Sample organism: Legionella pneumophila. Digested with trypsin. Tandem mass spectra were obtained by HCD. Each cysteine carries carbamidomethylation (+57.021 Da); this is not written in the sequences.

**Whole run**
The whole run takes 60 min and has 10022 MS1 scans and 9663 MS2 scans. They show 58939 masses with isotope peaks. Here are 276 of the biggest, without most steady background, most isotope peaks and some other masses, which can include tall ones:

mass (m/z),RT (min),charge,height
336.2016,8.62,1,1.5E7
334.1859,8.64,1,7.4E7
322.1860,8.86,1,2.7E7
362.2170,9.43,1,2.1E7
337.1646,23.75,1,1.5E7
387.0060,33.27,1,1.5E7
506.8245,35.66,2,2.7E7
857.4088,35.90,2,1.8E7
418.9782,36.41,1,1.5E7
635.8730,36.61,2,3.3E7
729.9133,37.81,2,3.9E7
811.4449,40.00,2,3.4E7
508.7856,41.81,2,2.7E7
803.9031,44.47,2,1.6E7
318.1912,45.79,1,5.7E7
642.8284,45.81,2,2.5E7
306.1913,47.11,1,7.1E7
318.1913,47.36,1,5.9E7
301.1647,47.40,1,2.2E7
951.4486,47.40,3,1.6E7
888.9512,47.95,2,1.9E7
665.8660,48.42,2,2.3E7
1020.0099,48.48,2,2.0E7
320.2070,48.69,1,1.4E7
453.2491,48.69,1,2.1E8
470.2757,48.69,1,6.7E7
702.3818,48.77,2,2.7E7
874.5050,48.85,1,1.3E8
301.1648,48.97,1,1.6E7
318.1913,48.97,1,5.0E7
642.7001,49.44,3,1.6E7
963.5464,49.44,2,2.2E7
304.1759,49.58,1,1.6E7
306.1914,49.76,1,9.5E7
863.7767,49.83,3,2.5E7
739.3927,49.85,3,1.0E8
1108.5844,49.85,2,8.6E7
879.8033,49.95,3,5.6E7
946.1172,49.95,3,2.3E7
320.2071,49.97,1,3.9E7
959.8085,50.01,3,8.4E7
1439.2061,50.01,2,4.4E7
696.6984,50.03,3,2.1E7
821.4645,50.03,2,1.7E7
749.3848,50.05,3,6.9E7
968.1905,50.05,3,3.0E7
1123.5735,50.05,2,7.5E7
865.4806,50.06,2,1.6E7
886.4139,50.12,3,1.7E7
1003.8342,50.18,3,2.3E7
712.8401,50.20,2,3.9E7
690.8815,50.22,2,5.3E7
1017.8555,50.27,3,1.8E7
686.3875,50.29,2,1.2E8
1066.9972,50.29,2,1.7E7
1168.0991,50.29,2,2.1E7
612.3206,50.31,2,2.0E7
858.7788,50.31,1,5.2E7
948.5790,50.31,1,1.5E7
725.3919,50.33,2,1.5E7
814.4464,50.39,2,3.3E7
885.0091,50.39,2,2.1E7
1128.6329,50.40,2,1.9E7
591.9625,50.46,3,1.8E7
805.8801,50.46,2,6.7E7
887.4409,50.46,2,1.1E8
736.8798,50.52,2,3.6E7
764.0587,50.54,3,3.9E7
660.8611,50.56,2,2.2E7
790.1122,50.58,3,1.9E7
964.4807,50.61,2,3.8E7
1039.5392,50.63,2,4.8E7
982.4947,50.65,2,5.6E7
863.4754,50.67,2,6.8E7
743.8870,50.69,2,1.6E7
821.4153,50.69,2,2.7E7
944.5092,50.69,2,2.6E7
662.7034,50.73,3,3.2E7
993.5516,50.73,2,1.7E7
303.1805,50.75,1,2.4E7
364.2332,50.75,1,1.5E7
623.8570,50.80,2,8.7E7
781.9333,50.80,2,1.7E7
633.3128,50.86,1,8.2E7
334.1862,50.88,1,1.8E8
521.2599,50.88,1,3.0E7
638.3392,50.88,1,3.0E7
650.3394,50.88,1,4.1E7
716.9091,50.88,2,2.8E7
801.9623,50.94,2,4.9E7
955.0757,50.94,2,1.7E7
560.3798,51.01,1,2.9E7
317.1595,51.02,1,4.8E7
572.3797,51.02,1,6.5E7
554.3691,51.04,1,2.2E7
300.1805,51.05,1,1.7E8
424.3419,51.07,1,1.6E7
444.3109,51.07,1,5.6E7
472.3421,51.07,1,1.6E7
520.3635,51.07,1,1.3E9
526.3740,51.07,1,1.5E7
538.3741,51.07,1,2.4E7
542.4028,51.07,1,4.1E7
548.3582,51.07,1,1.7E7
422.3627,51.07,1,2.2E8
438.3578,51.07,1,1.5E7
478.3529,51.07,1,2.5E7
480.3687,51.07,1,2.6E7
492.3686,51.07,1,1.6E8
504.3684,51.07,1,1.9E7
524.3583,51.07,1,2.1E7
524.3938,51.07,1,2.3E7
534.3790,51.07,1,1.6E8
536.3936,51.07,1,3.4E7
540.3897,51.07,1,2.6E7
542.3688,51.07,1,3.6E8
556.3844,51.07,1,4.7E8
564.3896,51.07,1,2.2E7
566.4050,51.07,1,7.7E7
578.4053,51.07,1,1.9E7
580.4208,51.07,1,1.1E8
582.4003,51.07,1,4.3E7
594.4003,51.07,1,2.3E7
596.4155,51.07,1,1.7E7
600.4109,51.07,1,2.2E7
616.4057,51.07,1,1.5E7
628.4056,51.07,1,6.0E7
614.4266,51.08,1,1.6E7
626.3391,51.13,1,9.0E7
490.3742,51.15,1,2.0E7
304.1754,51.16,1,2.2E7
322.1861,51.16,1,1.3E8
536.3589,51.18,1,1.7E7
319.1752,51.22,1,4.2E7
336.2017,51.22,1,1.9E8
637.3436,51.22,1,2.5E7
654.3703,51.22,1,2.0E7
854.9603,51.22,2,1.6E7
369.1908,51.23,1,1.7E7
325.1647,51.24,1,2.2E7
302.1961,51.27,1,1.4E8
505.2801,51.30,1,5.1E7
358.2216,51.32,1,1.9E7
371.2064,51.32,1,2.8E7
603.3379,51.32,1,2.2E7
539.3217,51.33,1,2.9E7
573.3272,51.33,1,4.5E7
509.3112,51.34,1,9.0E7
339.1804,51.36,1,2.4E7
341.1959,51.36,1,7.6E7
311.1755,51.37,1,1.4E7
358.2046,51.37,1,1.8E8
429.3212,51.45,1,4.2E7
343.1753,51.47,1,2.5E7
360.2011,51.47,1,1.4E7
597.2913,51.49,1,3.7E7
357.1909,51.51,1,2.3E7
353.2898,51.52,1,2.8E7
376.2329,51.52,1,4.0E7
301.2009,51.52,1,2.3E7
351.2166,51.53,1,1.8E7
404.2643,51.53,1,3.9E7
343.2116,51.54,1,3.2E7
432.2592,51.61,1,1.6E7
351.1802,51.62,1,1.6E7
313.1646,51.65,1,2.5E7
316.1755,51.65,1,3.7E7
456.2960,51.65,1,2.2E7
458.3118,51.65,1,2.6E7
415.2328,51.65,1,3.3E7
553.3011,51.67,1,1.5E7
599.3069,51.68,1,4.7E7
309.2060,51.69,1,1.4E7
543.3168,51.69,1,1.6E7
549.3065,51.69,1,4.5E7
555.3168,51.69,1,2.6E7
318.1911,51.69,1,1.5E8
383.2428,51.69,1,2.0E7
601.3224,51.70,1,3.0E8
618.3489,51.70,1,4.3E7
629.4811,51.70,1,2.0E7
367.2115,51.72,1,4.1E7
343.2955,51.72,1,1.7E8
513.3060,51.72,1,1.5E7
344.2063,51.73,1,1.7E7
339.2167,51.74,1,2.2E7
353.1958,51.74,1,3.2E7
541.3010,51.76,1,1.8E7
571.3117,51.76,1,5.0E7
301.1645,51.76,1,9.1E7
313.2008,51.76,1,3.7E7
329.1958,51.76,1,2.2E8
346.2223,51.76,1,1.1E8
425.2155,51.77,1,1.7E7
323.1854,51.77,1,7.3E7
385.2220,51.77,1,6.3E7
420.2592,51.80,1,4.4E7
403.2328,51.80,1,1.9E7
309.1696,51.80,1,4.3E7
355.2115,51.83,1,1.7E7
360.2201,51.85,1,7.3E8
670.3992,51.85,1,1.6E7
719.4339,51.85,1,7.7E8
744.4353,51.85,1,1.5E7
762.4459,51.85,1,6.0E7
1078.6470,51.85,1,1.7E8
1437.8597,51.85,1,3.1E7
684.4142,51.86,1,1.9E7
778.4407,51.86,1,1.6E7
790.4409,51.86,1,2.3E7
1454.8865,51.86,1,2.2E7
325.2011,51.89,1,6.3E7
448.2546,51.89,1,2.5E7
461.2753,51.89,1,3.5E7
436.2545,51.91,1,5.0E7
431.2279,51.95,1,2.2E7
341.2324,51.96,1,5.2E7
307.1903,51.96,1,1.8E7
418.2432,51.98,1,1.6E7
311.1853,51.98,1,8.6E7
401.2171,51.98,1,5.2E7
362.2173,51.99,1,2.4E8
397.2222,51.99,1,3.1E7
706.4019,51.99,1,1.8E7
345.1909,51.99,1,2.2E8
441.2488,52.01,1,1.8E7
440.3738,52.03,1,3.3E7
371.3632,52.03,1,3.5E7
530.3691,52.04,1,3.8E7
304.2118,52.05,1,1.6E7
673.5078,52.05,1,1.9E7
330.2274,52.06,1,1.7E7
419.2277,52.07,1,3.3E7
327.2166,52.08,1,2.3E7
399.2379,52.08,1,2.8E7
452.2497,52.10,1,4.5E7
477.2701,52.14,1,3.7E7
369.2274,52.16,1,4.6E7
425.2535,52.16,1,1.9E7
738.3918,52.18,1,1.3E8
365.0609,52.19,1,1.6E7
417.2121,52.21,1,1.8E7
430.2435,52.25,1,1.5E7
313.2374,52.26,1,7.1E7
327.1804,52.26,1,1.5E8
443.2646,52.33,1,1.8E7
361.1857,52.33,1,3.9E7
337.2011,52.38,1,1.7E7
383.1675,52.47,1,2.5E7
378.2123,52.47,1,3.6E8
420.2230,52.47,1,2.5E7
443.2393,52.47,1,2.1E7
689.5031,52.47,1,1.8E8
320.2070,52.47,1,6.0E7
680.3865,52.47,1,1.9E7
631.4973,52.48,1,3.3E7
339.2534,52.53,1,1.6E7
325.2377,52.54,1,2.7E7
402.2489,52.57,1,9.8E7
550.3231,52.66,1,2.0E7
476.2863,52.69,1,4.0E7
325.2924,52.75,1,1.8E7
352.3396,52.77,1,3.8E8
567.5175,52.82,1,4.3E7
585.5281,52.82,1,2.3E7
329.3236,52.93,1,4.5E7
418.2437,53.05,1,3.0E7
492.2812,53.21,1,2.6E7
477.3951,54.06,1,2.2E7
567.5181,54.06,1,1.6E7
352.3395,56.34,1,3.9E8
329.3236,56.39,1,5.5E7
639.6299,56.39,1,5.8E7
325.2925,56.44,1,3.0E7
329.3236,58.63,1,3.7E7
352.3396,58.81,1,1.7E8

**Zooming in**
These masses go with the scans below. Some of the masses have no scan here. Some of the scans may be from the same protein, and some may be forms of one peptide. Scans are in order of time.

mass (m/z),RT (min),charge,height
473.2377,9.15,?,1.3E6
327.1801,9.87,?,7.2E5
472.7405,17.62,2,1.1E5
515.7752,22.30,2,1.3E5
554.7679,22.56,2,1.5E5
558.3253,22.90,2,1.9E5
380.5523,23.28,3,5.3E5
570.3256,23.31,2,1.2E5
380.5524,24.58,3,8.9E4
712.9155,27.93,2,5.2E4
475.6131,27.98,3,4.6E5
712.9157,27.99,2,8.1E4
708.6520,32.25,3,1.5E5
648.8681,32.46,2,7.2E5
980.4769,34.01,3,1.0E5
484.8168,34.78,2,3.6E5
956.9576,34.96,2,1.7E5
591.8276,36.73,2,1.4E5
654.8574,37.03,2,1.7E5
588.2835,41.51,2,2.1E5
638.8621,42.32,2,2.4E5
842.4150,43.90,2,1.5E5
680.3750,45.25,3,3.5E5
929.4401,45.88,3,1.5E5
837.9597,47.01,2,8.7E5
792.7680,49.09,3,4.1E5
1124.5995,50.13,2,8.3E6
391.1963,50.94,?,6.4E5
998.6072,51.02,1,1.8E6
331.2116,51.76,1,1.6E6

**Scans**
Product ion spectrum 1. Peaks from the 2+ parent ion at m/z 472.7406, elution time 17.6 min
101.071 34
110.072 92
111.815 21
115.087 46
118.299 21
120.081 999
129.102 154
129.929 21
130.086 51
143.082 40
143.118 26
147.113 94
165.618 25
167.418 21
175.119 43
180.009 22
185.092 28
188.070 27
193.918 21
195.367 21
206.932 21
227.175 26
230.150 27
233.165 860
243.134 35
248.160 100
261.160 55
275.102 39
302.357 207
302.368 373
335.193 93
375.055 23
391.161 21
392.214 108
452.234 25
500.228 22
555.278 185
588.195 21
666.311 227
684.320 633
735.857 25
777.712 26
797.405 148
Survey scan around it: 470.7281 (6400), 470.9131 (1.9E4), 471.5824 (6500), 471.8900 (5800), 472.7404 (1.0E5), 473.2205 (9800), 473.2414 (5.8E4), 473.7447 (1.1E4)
Suggested sequence: FIEYGSTK
Confidence in the match: 0.99
Alternative assignments: none found
Explained peaks: 120.081 -> Imm-F | 129.102 -> y1-H2O | 130.086 -> y1-NH3 | 147.113 -> y1 | 230.150 -> y2-H2O | 233.165 -> a2 | 243.134 -> internal IE | 248.160 -> y2 | 261.160 -> b2 | 335.193 -> y3 | 392.214 -> y4 | 555.278 -> y5 | 666.311 -> y6-H2O | 684.320 -> y6 | 797.405 -> y7

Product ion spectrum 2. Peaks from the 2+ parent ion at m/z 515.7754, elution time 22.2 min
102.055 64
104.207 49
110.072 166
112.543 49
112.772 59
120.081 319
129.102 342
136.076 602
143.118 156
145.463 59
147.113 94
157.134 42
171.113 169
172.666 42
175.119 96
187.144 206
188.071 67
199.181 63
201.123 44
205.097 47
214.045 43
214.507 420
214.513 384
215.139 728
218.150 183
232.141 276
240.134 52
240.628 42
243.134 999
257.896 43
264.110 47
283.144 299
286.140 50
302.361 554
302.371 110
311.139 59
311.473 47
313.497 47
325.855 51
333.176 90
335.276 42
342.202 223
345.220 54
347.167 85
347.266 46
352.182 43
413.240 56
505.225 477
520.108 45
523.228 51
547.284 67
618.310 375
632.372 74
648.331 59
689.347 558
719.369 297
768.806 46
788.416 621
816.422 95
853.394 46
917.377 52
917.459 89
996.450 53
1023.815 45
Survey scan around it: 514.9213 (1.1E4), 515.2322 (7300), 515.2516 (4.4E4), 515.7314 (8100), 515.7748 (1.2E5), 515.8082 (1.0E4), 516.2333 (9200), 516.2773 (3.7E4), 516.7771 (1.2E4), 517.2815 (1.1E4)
Suggested sequence: LEVAIGDDAK
Confidence in the match: 0.99
Alternative assignments: none found
Explained peaks: 102.055 -> Imm-E | 129.102 -> y1-H2O | 143.118 -> internal VA-CO | 147.113 -> y1 | 171.113 -> internal VA | 201.123 -> y2-NH3 | 215.139 -> a2 | 218.150 -> y2 | 243.134 -> b2 | 286.140 -> internal IGD | 333.176 -> y3 | 342.202 -> b3 | 413.240 -> b4 | 505.225 -> y5 | 618.310 -> y6 | 689.347 -> y7 | 788.416 -> y8 | 917.459 -> y9

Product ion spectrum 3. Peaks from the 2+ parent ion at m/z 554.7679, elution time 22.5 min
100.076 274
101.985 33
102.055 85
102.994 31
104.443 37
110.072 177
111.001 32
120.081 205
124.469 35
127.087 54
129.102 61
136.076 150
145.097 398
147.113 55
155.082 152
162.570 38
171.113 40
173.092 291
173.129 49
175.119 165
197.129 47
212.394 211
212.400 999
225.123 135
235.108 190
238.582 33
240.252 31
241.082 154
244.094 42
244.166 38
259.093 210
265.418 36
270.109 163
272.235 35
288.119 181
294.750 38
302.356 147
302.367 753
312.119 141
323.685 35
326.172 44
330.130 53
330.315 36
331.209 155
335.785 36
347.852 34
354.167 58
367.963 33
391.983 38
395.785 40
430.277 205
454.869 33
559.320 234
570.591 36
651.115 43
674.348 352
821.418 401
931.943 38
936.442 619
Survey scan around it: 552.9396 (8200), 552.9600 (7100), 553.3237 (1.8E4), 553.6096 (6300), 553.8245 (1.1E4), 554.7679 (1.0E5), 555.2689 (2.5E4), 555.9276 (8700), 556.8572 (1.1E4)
Suggested sequence: ATDFDEVGVR
Confidence in the match: 0.99
Alternative assignments: none found
Explained peaks: 102.055 -> Imm-E | 120.081 -> Imm-F | 145.097 -> a2 | 155.082 -> b2-H2O | 173.092 -> b2 | 175.119 -> y1 | 270.109 -> b3-H2O | 288.119 -> b3 | 331.209 -> y3 | 430.277 -> y4 | 559.320 -> y5 | 674.348 -> y6 | 821.418 -> y7 | 936.442 -> y8

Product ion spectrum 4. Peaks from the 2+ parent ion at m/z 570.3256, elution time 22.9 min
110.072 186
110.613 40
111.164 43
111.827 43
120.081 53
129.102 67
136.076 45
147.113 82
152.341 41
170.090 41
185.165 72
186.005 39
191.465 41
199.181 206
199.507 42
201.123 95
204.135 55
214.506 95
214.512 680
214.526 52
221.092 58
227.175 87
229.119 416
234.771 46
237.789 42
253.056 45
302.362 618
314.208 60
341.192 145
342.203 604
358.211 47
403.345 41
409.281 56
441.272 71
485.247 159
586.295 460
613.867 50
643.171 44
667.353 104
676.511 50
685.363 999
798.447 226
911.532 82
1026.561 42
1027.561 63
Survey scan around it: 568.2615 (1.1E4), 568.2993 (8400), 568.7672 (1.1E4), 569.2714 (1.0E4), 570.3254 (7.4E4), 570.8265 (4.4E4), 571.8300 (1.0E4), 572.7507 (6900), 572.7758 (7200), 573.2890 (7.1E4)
Suggested sequence: IDLIVTGSHGK
Confidence in the match: 0.99
Alternative assignments: none found
Explained peaks: 110.072 -> Imm-H | 129.102 -> y1-H2O | 147.113 -> y1 | 199.181 -> internal LI-CO | 201.123 -> a2 | 204.135 -> y2 | 227.175 -> internal LI | 229.119 -> b2 | 314.208 -> a3 | 341.192 -> y3 | 342.203 -> b3 | 441.272 -> internal DLIV | 485.247 -> y5 | 586.295 -> y6 | 667.353 -> y7-H2O | 685.363 -> y7 | 798.447 -> y8 | 911.532 -> y9 | 1026.561 -> y10

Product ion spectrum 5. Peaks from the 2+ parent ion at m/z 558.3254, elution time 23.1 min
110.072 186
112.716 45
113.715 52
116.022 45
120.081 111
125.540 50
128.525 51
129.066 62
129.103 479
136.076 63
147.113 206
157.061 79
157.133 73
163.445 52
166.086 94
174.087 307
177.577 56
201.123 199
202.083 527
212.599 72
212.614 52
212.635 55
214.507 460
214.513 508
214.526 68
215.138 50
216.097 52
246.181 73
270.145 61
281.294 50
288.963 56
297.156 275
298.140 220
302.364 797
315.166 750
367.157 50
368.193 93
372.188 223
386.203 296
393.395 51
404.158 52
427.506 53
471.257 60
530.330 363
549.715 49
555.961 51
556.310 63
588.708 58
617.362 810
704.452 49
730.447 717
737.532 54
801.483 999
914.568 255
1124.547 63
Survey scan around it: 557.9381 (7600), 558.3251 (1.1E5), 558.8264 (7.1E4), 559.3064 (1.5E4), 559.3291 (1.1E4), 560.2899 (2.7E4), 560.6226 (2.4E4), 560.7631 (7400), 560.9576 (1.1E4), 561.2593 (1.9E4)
Suggested sequence: NSLAISGGAVVK
Confidence in the match: 0.99
Alternative assignments: none found
Explained peaks: 129.066 -> internal GA | 129.103 -> y1-H2O | 147.113 -> y1 | 174.087 -> a2 | 201.123 -> internal SL | 202.083 -> b2 | 246.181 -> y2 | 297.156 -> b3-H2O | 298.140 -> b3-NH3 | 315.166 -> b3 | 368.193 -> b4-H2O | 386.203 -> b4 | 530.330 -> y6 | 617.362 -> y7 | 730.447 -> y8 | 801.483 -> y9 | 914.568 -> y10

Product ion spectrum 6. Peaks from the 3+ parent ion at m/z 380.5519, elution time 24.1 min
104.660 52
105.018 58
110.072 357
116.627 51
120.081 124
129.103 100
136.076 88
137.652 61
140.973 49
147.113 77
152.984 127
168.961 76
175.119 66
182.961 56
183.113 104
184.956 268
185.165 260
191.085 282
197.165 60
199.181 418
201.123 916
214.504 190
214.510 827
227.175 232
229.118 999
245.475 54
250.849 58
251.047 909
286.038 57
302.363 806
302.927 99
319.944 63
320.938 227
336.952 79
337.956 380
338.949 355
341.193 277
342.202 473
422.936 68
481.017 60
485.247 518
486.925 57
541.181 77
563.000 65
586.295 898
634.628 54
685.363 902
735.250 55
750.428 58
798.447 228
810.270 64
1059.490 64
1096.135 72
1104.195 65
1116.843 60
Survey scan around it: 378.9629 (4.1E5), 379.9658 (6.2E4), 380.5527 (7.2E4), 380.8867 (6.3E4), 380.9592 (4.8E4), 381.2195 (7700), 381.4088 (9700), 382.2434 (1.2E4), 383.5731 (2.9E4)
The same neutral mass as scan 4, in a different charge state. Recurring here: that scan's b2, b3, y1, y3, y5, y6, y7 and y8.
Suggested sequence: IDLIVTGSHGK
Confidence in the match: 0.99
Alternative assignments: none found
Explained peaks: 110.072 -> Imm-H | 129.103 -> y1-H2O | 147.113 -> y1 | 199.181 -> internal LI-CO | 201.123 -> a2 | 227.175 -> internal LI | 229.118 -> b2 | 341.193 -> y3 | 342.202 -> b3 | 485.247 -> y5 | 586.295 -> y6 | 685.363 -> y7 | 798.447 -> y8

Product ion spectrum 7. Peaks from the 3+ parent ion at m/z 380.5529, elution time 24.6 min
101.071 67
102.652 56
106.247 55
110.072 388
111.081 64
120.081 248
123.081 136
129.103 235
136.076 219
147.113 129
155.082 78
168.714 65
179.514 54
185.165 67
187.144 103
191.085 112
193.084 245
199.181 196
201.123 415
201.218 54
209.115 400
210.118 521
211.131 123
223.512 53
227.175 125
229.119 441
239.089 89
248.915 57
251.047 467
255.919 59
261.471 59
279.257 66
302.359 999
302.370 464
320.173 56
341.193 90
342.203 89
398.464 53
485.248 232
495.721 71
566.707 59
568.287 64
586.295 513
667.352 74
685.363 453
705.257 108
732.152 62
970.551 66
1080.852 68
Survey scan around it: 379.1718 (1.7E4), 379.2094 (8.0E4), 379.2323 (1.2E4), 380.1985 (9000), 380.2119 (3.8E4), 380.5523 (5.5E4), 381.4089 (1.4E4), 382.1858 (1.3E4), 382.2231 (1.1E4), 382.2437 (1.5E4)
The same neutral mass as scan 4, at another charge, but 2 min later. The peaks in common include scan 4's b2, b3, y1, y3, y5, y6 and y7.
Suggested sequence: IDLIVTGSHGK
Confidence in the match: 0.99
Alternative assignments: none found
Explained peaks: 110.072 -> Imm-H | 129.103 -> y1-H2O | 147.113 -> y1 | 201.123 -> a2 | 229.119 -> b2 | 341.193 -> y3 | 342.203 -> b3 | 485.248 -> y5 | 568.287 -> y6-H2O | 586.295 -> y6 | 667.352 -> y7-H2O | 685.363 -> y7

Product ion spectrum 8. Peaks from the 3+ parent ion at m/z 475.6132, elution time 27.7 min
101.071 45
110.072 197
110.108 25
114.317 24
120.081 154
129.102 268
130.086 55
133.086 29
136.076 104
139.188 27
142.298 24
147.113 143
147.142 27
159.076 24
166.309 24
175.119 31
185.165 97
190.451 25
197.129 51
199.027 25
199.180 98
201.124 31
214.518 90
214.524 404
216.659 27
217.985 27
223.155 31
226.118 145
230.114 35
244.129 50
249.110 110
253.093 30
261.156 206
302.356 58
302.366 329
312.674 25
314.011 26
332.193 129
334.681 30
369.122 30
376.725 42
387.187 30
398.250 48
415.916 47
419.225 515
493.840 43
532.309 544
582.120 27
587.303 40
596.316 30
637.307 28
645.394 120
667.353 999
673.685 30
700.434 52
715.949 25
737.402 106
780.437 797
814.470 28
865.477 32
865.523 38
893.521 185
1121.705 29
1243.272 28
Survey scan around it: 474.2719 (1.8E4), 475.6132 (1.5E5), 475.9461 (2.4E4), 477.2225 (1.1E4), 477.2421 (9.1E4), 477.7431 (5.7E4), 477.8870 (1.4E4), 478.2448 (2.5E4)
Suggested sequence: AGLRPGDIIISANK
Confidence in the match: 0.99
Alternative assignments: none found
Explained peaks: 101.071 -> a2 | 129.102 -> y1-H2O | 130.086 -> y1-NH3 | 147.113 -> y1 | 159.076 -> internal SA | 201.124 -> internal IS | 244.129 -> y2-NH3 | 261.156 -> y2 | 332.193 -> y3 | 398.250 -> b4 | 419.225 -> y4 | 532.309 -> y5 | 645.394 -> y6 | 667.353 -> b7 | 780.437 -> b8 | 865.523 -> a9 | 893.521 -> b9

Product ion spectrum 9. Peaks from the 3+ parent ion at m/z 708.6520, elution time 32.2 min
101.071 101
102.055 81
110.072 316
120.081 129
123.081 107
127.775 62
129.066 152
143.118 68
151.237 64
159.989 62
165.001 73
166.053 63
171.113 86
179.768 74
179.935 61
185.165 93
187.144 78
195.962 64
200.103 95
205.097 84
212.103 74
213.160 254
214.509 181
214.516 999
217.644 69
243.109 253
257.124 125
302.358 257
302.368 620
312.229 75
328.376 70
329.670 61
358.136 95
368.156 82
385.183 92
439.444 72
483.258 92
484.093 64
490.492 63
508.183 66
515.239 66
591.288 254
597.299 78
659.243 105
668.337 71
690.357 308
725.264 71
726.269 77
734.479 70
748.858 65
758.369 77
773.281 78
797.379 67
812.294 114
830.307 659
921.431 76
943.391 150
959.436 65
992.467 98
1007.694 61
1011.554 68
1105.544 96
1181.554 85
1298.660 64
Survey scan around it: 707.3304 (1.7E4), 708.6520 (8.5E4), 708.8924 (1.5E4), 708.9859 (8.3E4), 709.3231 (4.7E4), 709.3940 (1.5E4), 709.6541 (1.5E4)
Suggested sequence: GAAGQPGGTGINAEIGNWDDHS
Confidence in the match: 0.90
Alternative assignments: none found
Explained peaks: 101.071 -> a2 | 102.055 -> Imm-E | 110.072 -> Imm-H | 129.066 -> b2 | 200.103 -> b3 | 212.103 -> internal PGG | 243.109 -> y2 | 257.124 -> b4 | 358.136 -> y3 | 368.156 -> b5-NH3 | 385.183 -> b5 | 483.258 -> internal PGGTGI | 659.243 -> y5 | 773.281 -> y6 | 812.294 -> y7-H2O | 830.307 -> y7 | 943.391 -> y8 | 1181.554 -> b14

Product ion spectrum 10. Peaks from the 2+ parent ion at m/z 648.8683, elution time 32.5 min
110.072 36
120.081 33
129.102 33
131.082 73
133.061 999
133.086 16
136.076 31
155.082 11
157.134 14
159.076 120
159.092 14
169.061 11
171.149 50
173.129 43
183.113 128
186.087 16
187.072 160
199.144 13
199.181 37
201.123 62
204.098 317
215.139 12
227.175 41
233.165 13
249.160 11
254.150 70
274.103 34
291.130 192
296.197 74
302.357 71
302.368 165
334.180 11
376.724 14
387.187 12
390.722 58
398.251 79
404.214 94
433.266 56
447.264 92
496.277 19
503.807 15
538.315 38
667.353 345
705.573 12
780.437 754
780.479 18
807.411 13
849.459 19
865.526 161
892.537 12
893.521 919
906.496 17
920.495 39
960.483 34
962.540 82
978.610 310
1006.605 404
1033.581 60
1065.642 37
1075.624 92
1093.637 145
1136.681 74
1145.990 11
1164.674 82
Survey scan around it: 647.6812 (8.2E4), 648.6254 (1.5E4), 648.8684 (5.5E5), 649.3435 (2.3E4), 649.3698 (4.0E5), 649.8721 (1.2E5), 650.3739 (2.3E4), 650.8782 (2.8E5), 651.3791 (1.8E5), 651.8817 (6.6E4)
Relative to scan 8, this peptide measures about 128.10 Da lighter. The peaks in common include scan 8's b4, b7, b8 and b9. Moved by the same mass: that scan's y2 to 133.061 (y1 here), y3 to 204.098 (y2 here), y4 to 291.130 (y3 here), y5 to 404.214 (y4 here).
Suggested sequence: AGLRPGDIIISAN
Confidence in the match: 0.99
Alternative assignments: none found
Explained peaks: 131.082 -> internal SA-CO | 133.061 -> y1 | 155.082 -> internal PG | 159.076 -> internal SA | 173.129 -> internal IS-CO | 183.113 -> internal IS-H2O | 186.087 -> y2-H2O | 187.072 -> y2-NH3 | 199.181 -> internal II-CO | 201.123 -> internal IS | 204.098 -> y2 | 227.175 -> internal II | 274.103 -> y3-NH3 | 291.130 -> y3 | 334.180 -> b7(2+) | 387.187 -> y4-NH3 | 390.722 -> b8(2+) | 398.251 -> b4 | 404.214 -> y4 | 447.264 -> b9(2+) | 496.277 -> internal PGDII | 503.807 -> b10(2+) | 538.315 -> b11-H2O(2+) | 667.353 -> b7 | 780.437 -> b8 | 865.526 -> a9 | 893.521 -> b9 | 978.610 -> a10 | 1006.605 -> b10 | 1065.642 -> a11 | 1075.624 -> b11-H2O | 1093.637 -> b11 | 1136.681 -> a12 | 1164.674 -> b12

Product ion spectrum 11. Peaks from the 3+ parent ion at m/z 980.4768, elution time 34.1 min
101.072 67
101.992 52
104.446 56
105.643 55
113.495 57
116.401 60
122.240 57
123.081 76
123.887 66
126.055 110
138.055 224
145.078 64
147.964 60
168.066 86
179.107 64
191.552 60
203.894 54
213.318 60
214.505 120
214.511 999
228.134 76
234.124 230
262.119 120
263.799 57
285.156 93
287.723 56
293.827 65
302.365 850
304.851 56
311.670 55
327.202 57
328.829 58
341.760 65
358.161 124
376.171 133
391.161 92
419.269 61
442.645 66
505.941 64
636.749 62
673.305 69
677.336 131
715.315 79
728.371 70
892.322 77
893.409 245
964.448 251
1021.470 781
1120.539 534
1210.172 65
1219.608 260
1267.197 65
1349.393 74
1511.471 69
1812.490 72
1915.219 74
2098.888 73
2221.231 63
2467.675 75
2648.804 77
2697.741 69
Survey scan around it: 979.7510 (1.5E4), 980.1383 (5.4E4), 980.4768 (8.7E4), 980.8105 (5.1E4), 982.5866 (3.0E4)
Suggested sequence: NFEQESPPHGNVVGVQVVGASETSAGWR isolated at M+1
Confidence in the match: 0.90
Alternative assignments: none found
Explained peaks: 101.072 -> Imm-Q | 228.134 -> internal VGA | 234.124 -> a2 | 262.119 -> b2 | 285.156 -> internal GVQ | 327.202 -> internal VQV | 391.161 -> b3 | 677.336 -> y6 | 893.409 -> y8 | 964.448 -> y9 | 1021.470 -> y10 | 1120.539 -> y11 | 1219.608 -> y12

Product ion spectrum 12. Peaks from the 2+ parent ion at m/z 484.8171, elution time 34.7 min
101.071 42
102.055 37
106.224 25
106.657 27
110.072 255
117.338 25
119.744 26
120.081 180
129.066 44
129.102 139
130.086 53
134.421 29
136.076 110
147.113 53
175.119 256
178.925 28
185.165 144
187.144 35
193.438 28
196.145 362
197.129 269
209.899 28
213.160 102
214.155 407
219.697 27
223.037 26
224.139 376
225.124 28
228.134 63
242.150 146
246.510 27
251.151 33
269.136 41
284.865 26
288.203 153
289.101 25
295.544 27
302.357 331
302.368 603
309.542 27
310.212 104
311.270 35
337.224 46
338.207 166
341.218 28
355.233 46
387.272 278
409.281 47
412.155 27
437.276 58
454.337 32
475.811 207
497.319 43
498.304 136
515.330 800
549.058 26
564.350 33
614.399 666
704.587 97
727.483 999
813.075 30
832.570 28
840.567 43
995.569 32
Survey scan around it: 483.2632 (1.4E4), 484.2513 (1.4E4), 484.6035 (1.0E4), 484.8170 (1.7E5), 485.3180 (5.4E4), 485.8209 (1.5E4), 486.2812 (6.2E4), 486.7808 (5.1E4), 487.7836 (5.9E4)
Suggested sequence: QLLVQVLR
Confidence in the match: 0.99
Alternative assignments: none found
Explained peaks: 101.071 -> a1 | 175.119 -> y1 | 185.165 -> internal LV-CO | 213.160 -> internal LV | 214.155 -> a2 | 224.139 -> b2-H2O | 225.124 -> b2-NH3 | 228.134 -> internal VQ | 242.150 -> b2 | 288.203 -> y2 | 337.224 -> b3-H2O | 338.207 -> b3-NH3 | 341.218 -> internal LVQ | 355.233 -> b3 | 387.272 -> y3 | 437.276 -> b4-NH3 | 475.811 -> prec-H2O(2+) | 497.319 -> y4-H2O | 498.304 -> y4-NH3 | 515.330 -> y4 | 564.350 -> b5-H2O | 614.399 -> y5 | 727.483 -> y6 | 840.567 -> y7

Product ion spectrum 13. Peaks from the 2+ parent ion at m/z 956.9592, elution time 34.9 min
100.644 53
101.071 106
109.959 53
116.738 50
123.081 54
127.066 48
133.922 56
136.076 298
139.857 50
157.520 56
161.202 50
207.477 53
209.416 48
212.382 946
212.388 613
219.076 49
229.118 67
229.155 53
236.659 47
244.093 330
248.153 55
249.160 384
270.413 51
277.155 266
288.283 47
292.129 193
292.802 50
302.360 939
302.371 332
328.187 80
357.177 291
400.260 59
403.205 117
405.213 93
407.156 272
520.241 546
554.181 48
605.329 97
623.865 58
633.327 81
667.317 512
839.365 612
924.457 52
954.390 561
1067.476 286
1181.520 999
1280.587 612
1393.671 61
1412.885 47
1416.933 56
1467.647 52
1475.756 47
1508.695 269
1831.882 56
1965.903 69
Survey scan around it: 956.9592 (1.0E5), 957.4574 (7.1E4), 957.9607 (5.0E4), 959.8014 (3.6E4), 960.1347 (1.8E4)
Suggested sequence: LYQDIVNLDGDYTNNR
Confidence in the match: 0.99
Alternative assignments: none found
Explained peaks: 101.071 -> Imm-Q | 136.076 -> Imm-Y | 229.118 -> internal DI | 244.093 -> internal QD | 249.160 -> a2 | 277.155 -> b2 | 292.129 -> internal YQ | 328.187 -> internal DIV | 357.177 -> internal QDI | 403.205 -> y3 | 405.213 -> b3 | 407.156 -> internal YQD | 520.241 -> b4 | 605.329 -> a5 | 633.327 -> b5 | 667.317 -> y5 | 839.365 -> y7 | 954.390 -> y8 | 1067.476 -> y9 | 1181.520 -> y10 | 1280.587 -> y11 | 1393.671 -> y12 | 1508.695 -> y13

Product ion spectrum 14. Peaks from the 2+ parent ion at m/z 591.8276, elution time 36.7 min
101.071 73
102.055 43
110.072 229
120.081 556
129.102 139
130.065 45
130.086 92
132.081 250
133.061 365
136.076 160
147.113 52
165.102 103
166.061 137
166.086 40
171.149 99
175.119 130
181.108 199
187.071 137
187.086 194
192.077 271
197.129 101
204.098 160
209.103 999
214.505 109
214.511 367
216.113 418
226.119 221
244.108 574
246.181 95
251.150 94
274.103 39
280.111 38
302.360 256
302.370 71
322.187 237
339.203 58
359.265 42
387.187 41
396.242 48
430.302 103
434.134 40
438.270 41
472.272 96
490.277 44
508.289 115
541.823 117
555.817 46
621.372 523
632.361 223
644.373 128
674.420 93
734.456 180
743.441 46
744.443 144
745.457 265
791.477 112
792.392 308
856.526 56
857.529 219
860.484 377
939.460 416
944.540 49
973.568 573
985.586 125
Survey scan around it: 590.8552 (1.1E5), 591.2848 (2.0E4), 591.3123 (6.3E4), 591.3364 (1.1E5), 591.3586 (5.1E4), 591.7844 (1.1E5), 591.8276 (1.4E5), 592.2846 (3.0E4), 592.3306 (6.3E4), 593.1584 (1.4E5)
Suggested sequence: HGLSLLLGSTAN
Confidence in the match: 0.98
Alternative assignments: none found
Explained peaks: 110.072 -> Imm-H | 133.061 -> y1 | 187.071 -> y2-NH3 | 204.098 -> y2 | 396.242 -> b8(2+) | 508.289 -> b5 | 621.372 -> b6 | 734.456 -> b7 | 791.477 -> b8

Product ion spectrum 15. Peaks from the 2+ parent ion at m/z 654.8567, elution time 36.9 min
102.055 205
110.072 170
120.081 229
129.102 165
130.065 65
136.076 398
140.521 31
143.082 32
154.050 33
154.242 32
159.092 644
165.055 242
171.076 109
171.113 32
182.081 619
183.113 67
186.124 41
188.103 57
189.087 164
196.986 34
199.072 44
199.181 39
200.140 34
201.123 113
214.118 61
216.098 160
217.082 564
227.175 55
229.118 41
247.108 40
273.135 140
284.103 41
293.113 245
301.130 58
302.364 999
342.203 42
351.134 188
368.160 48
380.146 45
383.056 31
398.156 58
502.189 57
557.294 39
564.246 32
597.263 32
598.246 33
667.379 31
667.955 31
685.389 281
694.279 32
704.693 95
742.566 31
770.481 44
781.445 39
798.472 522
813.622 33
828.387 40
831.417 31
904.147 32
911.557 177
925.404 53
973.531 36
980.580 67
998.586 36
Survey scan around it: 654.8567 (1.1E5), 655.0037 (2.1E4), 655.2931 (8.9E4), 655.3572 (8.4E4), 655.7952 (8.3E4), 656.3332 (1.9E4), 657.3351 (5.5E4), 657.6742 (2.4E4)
Suggested sequence: KLNTDILISEY
Confidence in the match: 0.99
Alternative assignments: none found
Explained peaks: 102.055 -> Imm-E | 136.076 -> Imm-Y | 182.081 -> y1 | 293.113 -> y2-H2O | 342.203 -> internal DIL | 380.146 -> y3-H2O | 398.156 -> y3 | 667.379 -> b6-H2O | 685.389 -> b6 | 770.481 -> a7 | 781.445 -> b7-NH3 | 798.472 -> b7 | 911.557 -> b8 | 980.580 -> b9-H2O | 998.586 -> b9

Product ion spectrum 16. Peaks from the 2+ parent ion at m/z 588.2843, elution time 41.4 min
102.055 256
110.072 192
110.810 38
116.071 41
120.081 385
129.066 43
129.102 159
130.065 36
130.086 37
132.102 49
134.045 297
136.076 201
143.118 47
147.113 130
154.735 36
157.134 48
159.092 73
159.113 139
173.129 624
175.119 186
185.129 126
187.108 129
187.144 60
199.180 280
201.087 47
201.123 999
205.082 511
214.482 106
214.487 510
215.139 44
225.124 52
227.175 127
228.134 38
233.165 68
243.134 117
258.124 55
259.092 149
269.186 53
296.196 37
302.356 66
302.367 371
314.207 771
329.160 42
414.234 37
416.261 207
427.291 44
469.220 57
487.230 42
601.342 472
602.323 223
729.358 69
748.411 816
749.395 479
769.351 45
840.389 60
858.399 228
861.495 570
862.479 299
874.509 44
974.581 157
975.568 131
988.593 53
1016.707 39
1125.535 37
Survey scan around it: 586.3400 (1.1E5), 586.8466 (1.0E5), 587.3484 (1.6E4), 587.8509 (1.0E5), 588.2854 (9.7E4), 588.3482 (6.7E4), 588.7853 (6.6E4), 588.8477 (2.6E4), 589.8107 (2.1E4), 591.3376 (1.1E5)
Suggested sequence: WAASALEEIAD
Confidence in the match: 0.90
Alternative assignments: none found
Explained peaks: 102.055 -> Imm-E | 134.045 -> y1 | 159.092 -> Imm-W | 205.082 -> y2 | 258.124 -> b2 | 329.160 -> b3 | 469.220 -> b5-H2O | 487.230 -> b5 | 729.358 -> b7 | 840.389 -> b8-H2O | 858.399 -> b8

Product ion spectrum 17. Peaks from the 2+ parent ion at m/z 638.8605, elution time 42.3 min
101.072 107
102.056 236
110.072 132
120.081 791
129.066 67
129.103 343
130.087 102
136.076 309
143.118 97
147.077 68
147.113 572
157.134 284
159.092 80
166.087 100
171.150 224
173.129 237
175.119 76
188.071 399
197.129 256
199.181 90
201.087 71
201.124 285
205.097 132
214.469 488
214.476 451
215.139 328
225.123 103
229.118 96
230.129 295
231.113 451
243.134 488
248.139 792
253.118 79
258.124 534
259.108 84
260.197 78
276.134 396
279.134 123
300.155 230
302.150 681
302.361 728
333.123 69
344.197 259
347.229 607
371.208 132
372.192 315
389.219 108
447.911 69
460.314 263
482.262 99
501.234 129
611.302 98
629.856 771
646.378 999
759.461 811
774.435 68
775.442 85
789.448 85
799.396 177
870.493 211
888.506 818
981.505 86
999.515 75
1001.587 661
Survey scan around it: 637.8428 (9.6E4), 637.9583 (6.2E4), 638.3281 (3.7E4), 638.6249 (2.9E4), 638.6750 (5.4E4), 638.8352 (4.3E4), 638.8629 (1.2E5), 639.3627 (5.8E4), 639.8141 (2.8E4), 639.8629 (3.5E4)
Suggested sequence: QFIELGEISIK
Confidence in the match: 0.99
Alternative assignments: none found
Explained peaks: 101.072 -> a1 | 102.056 -> Imm-E | 120.081 -> Imm-F | 129.103 -> y1-H2O | 130.087 -> y1-NH3 | 147.113 -> y1 | 173.129 -> internal IS-CO | 201.124 -> internal IS | 215.139 -> internal IE-CO | 225.123 -> internal IE-H2O | 243.134 -> internal IE | 248.139 -> a2 | 258.124 -> b2-H2O | 259.108 -> b2-NH3 | 260.197 -> y2 | 276.134 -> b2 | 300.155 -> internal ELG | 347.229 -> y3 | 371.208 -> b3-H2O | 372.192 -> b3-NH3 | 389.219 -> b3 | 460.314 -> y4 | 501.234 -> b4-NH3 | 629.856 -> prec-H2O(2+) | 646.378 -> y6 | 759.461 -> y7 | 799.396 -> b7-H2O | 870.493 -> y8-H2O | 888.506 -> y8 | 999.515 -> b9-H2O | 1001.587 -> y9

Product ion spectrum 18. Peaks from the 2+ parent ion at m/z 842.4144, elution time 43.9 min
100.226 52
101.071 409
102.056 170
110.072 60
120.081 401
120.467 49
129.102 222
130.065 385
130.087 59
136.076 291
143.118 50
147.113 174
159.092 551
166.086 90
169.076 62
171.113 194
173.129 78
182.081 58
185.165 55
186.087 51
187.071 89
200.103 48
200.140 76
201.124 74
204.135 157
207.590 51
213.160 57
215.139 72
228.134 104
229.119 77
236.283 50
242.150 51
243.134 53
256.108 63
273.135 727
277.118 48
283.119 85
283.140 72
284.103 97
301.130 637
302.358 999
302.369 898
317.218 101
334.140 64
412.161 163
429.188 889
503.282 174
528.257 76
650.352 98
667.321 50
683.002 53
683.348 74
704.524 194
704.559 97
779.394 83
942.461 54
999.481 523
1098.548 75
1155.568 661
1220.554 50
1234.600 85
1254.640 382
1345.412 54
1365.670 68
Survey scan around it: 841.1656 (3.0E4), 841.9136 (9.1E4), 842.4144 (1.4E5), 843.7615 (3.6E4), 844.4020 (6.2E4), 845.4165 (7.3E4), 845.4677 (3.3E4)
Suggested sequence: NWQVGVGYEFADLGK isolated at M+1
Confidence in the match: 0.99
Alternative assignments: none found
Explained peaks: 101.071 -> Imm-Q | 102.056 -> Imm-E | 120.081 -> Imm-F | 129.102 -> y1-H2O | 130.087 -> y1-NH3 | 136.076 -> Imm-Y | 143.118 -> internal LG-CO | 147.113 -> y1 | 159.092 -> Imm-W | 171.113 -> internal LG | 187.071 -> internal AD | 200.140 -> internal QV-CO | 201.124 -> internal DL-CO | 204.135 -> y2 | 228.134 -> internal QV | 229.119 -> internal DL | 273.135 -> a2 | 277.118 -> internal EF | 283.119 -> b2-H2O | 284.103 -> b2-NH3 | 301.130 -> b2 | 317.218 -> y3 | 334.140 -> internal FAD | 412.161 -> b3-NH3 | 429.188 -> b3 | 503.282 -> y5 | 528.257 -> b4 | 650.352 -> y6 | 667.321 -> b6-NH3 | 779.394 -> y7 | 942.461 -> y8 | 999.481 -> y9 | 1098.548 -> y10 | 1155.568 -> y11 | 1254.640 -> y12 | 1365.670 -> y13-NH3

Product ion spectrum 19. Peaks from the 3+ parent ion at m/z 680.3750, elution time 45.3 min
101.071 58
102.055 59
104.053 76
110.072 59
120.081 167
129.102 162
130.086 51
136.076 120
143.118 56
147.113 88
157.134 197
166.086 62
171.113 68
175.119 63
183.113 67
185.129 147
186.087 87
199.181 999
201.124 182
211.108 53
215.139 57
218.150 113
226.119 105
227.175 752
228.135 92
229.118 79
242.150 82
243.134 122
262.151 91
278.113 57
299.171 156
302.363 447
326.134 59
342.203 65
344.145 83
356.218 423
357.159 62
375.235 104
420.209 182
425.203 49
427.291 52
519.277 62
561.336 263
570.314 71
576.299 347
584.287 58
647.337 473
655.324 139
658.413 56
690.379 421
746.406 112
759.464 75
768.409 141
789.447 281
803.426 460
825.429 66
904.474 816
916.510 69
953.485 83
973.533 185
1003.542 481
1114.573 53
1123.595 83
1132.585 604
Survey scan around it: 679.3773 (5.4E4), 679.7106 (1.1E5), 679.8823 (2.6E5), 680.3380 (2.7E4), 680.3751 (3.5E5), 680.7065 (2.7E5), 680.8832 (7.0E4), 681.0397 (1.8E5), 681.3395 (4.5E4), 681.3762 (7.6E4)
Suggested sequence: AINPQMIGQLGLGVAGVSDAK
Confidence in the match: 0.90
Alternative assignments: none found
Explained peaks: 101.071 -> Imm-Q | 104.053 -> Imm-M | 129.102 -> y1-H2O | 130.086 -> y1-NH3 | 147.113 -> y1 | 157.134 -> a2 | 185.129 -> b2 | 201.124 -> y2-NH3 | 218.150 -> y2 | 228.135 -> internal GLG | 299.171 -> b3 | 357.159 -> internal PQM | 420.209 -> y4 | 519.277 -> y5 | 576.299 -> y6 | 647.337 -> y7 | 655.324 -> b6 | 746.406 -> y8 | 768.409 -> b7 | 803.426 -> y9 | 825.429 -> b8 | 916.510 -> y10 | 953.485 -> b9 | 973.533 -> y11 | 1123.595 -> b11

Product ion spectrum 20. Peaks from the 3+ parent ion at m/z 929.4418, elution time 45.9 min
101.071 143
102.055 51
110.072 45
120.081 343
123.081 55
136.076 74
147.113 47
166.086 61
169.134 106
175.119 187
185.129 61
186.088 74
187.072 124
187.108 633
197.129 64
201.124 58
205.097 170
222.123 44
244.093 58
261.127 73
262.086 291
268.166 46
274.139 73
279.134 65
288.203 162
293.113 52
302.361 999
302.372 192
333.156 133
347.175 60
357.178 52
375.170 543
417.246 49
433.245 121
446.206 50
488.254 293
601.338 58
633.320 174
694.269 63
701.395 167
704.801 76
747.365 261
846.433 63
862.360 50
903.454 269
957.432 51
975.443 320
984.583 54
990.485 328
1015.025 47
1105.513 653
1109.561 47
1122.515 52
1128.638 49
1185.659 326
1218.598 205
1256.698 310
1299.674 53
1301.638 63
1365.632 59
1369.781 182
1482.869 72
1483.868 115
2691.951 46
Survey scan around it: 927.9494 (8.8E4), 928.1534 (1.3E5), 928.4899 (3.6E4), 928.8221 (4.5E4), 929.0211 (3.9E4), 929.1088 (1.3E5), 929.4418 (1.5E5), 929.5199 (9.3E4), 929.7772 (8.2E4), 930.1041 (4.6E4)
Suggested sequence: FGEGTSDPAIFGQLM[+15.9949]IDSGVNSEEIR isolated at M+1
Confidence in the match: 0.99
Alternative assignments: none found
Explained peaks: 101.071 -> Imm-Q | 102.055 -> Imm-E | 120.081 -> Imm-F | 175.119 -> y1 | 205.097 -> b2 | 244.093 -> internal GEG | 288.203 -> y2 | 333.156 -> internal FGQ | 417.246 -> y3 | 446.206 -> internal GQLM[+15.9949] | 633.320 -> y5 | 694.269 -> b7 | 747.365 -> y6 | 846.433 -> y7 | 862.360 -> b9 | 903.454 -> y8 | 957.432 -> b10-H2O | 975.443 -> b10 | 990.485 -> y9 | 1105.513 -> y10 | 1122.515 -> b11 | 1218.598 -> y11 | 1301.638 -> y12-CH4SO | 1365.632 -> y12

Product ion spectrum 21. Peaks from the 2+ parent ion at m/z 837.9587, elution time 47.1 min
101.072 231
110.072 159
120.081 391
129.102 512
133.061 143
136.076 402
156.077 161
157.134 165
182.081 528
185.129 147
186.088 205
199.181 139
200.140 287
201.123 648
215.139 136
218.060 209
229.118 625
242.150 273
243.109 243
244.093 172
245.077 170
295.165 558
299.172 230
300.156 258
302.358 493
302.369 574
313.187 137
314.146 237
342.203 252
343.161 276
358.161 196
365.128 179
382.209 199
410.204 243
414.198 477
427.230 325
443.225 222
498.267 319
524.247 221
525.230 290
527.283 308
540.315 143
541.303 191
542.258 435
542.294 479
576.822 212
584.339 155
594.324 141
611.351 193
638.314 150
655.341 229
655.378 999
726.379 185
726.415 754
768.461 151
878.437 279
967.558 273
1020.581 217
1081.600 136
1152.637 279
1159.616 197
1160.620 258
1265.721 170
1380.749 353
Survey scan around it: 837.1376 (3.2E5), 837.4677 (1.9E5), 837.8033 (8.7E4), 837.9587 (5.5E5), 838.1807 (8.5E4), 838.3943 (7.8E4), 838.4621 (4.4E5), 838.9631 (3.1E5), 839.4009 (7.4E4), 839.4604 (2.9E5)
Suggested sequence: AKQDVLAIQNALDLY
Confidence in the match: 0.99
Alternative assignments: none found
Explained peaks: 101.072 -> Imm-Q | 136.076 -> Imm-Y | 182.081 -> y1 | 200.140 -> b2 | 295.165 -> y2 | 299.172 -> internal NAL | 300.156 -> internal ALD | 313.187 -> internal AIQ | 314.146 -> internal QNA | 342.203 -> internal LDL | 343.161 -> internal QDV | 414.198 -> internal NALD | 427.230 -> internal AIQN | 443.225 -> b4 | 541.303 -> b10(2+) | 542.294 -> b5 | 576.822 -> b11(2+) | 655.378 -> b6 | 726.415 -> b7 | 967.558 -> b9 | 1081.600 -> b10 | 1152.637 -> b11 | 1265.721 -> b12 | 1380.749 -> b13

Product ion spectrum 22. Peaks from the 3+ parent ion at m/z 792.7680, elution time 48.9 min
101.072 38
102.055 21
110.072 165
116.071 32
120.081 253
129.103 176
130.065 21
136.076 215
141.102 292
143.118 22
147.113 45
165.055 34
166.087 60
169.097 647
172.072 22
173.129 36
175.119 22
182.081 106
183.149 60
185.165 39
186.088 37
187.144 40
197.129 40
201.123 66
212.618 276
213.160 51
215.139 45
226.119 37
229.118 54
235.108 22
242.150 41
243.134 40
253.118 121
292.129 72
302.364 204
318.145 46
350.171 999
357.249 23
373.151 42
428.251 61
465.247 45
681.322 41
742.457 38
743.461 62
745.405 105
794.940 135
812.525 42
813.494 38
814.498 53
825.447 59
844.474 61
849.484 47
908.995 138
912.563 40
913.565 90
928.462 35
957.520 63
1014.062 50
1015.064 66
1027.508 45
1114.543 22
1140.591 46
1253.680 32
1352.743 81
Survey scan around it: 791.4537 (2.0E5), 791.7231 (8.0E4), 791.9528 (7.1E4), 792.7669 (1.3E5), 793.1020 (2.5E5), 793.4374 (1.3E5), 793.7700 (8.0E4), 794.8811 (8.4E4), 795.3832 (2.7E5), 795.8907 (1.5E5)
Suggested sequence: KIADENGADLILVHVVEPIPAY
Confidence in the match: 0.99
Alternative assignments: none found
Explained peaks: 102.055 -> Imm-E | 110.072 -> Imm-H | 136.076 -> Imm-Y | 141.102 -> internal PA-CO | 169.097 -> internal PA | 172.072 -> internal NG | 182.081 -> y1 | 185.165 -> internal LV-CO | 201.123 -> internal DL-CO | 213.160 -> internal LV | 229.118 -> internal DL | 235.108 -> y2-H2O | 253.118 -> y2 | 350.171 -> y3 | 428.251 -> b4 | 465.247 -> internal HVVE | 745.405 -> b14(2+) | 794.940 -> b15(2+) | 844.474 -> b16(2+) | 908.995 -> b17(2+) | 957.520 -> b18(2+) | 1014.062 -> b19(2+) | 1027.508 -> b10 | 1140.591 -> b11 | 1253.680 -> b12 | 1352.743 -> b13

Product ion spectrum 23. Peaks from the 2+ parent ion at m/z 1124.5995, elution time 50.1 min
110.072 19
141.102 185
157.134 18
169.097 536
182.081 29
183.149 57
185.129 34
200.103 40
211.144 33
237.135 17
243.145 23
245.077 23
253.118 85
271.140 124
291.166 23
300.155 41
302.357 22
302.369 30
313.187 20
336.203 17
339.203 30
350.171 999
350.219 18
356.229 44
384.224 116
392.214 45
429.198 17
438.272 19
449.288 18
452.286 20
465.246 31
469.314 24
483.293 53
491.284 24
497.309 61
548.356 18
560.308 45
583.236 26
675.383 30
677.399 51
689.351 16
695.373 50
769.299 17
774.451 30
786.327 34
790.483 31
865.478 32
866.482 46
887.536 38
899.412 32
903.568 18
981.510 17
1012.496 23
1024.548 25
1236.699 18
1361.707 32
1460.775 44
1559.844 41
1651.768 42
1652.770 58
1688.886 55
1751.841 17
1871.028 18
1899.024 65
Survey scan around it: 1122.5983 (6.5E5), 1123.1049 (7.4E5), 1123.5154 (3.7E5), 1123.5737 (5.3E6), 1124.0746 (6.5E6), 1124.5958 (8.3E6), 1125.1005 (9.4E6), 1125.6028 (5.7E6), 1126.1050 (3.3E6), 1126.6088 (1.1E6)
Against scan 22, the neutral mass is about 128.10 Da lighter. Shared peaks include scan 22's y1, y2 and y3. Moved by the same mass: scan 22's b4 to 300.155 (b3 here), b10 to 899.412 (b9 here), b11 to 1012.496 (b10 here).
Suggested sequence: IADENGADLILVHVVEPIPAY
Confidence in the match: 0.99
Alternative assignments: none found
Explained peaks: 110.072 -> Imm-H | 141.102 -> internal PA-CO | 157.134 -> a2 | 169.097 -> internal PA | 182.081 -> y1 | 183.149 -> internal PI-CO | 185.129 -> b2 | 211.144 -> internal PI | 237.135 -> internal VH | 245.077 -> internal DE | 253.118 -> y2 | 300.155 -> b3 | 336.203 -> internal VHV | 350.171 -> y3 | 350.219 -> internal LVH | 429.198 -> b4 | 449.288 -> internal LVHV | 465.246 -> internal HVVE | 560.308 -> y5 | 583.236 -> b6-NH3 | 689.351 -> y6 | 769.299 -> b8-NH3 | 786.327 -> b8 | 899.412 -> b9 | 1012.496 -> b10 | 1024.548 -> y9 | 1236.699 -> y11 | 1361.707 -> b13 | 1460.775 -> b14 | 1559.844 -> b15 | 1688.886 -> b16 | 1871.028 -> a18 | 1899.024 -> b18

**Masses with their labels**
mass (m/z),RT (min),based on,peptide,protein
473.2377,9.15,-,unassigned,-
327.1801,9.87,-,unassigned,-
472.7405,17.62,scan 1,FIEYGSTK,uspA
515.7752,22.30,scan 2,LEVAIGDDAK,dotY
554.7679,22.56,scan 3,ATDFDEVGVR,uspA
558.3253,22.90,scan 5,NSLAISGGAVVK,dotY
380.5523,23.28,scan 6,IDLIVTGSHGK,uspA
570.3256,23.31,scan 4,IDLIVTGSHGK,uspA
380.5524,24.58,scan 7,IDLIVTGSHGK,uspA
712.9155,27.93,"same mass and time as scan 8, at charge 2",AGLRPGDIIISANK,Do family serine endopeptidase (A0AAN5PFR8)
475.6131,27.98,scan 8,AGLRPGDIIISANK,Do family serine endopeptidase (A0AAN5PFR8)
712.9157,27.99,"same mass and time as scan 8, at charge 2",AGLRPGDIIISANK,Do family serine endopeptidase (A0AAN5PFR8)
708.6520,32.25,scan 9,GAAGQPGGTGINAEIGNWDDHS,gspG
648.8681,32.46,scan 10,AGLRPGDIIISAN,Do family serine endopeptidase (A0AAN5PFR8)
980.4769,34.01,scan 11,NFEQESPPHGNVVGVQVVGASETSAGWR isolated at M+1,Do family serine endopeptidase (A0AAN5PFR8)
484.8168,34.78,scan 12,QLLVQVLR,Do family serine endopeptidase (A0AAN5PFR8)
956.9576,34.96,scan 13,LYQDIVNLDGDYTNNR,dotN
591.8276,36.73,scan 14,HGLSLLLGSTAN,uspA
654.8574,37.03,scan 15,KLNTDILISEY,ladC
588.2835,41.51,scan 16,WAASALEEIAD,dotN
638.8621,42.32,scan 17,QFIELGEISIK,ladC
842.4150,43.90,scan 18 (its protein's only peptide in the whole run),NWQVGVGYEFADLGK isolated at M+1,Outer membrane beta-barrel protein (A0A2S8CER9) (rests on one peptide)
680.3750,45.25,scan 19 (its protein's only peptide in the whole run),AINPQMIGQLGLGVAGVSDAK,Outer membrane beta-barrel protein (A0A2S8CER9) (rests on one peptide)
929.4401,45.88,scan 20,FGEGTSDPAIFGQLM[+15.9949]IDSGVNSEEIR isolated at M+1,dotN
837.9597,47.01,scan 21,AKQDVLAIQNALDLY,gspG
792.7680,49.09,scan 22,KIADENGADLILVHVVEPIPAY,uspA
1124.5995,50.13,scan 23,IADENGADLILVHVVEPIPAY,uspA
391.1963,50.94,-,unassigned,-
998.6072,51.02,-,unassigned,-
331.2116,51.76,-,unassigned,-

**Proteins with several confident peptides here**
- Scans 1, 3, 4, 6, 7, 14, 22 and 23: 6 peptides of Universal stress protein (uspA, A0A130PQU0). These scans cover residues 8-17, 24-45, 83-90 and 102-124 of its 143 residues.
- Scans 2 and 5: 2 peptides of Type 4 apparatus protein DotY (dotY, Q5ZYR7). These scans cover residues 105-114 and 145-156 of its 230 residues.
- Scans 8, 10, 11 and 12: 4 peptides of Do family serine endopeptidase (JBJ86_02010, A0AAN5PFR8). These scans cover residues 389-430 and 449-456 of its 466 residues.
- Scans 9 and 21: 2 peptides of Type II secretion system core protein G (gspG, A0AAN5Q898). These scans cover residues 42-56 and 119-140 of its 140 residues.
- Scans 13, 16 and 20: 3 peptides of Type 4 apparatus protein DotN (dotN, Q5ZYB7). These scans cover residues 61-76, 156-181 and 204-214 of its 214 residues.
- Scans 15 and 17: 2 peptides of Adenylate cyclase (ladC, Q8RNM6). These scans cover residues 441-451 and 462-472 of its 483 residues.
- Scans 18 and 19: 2 peptides of Outer membrane beta-barrel protein (JBK99_11505, A0A2S8CER9). These scans cover residues 98-118 and 213-227 of its 260 residues.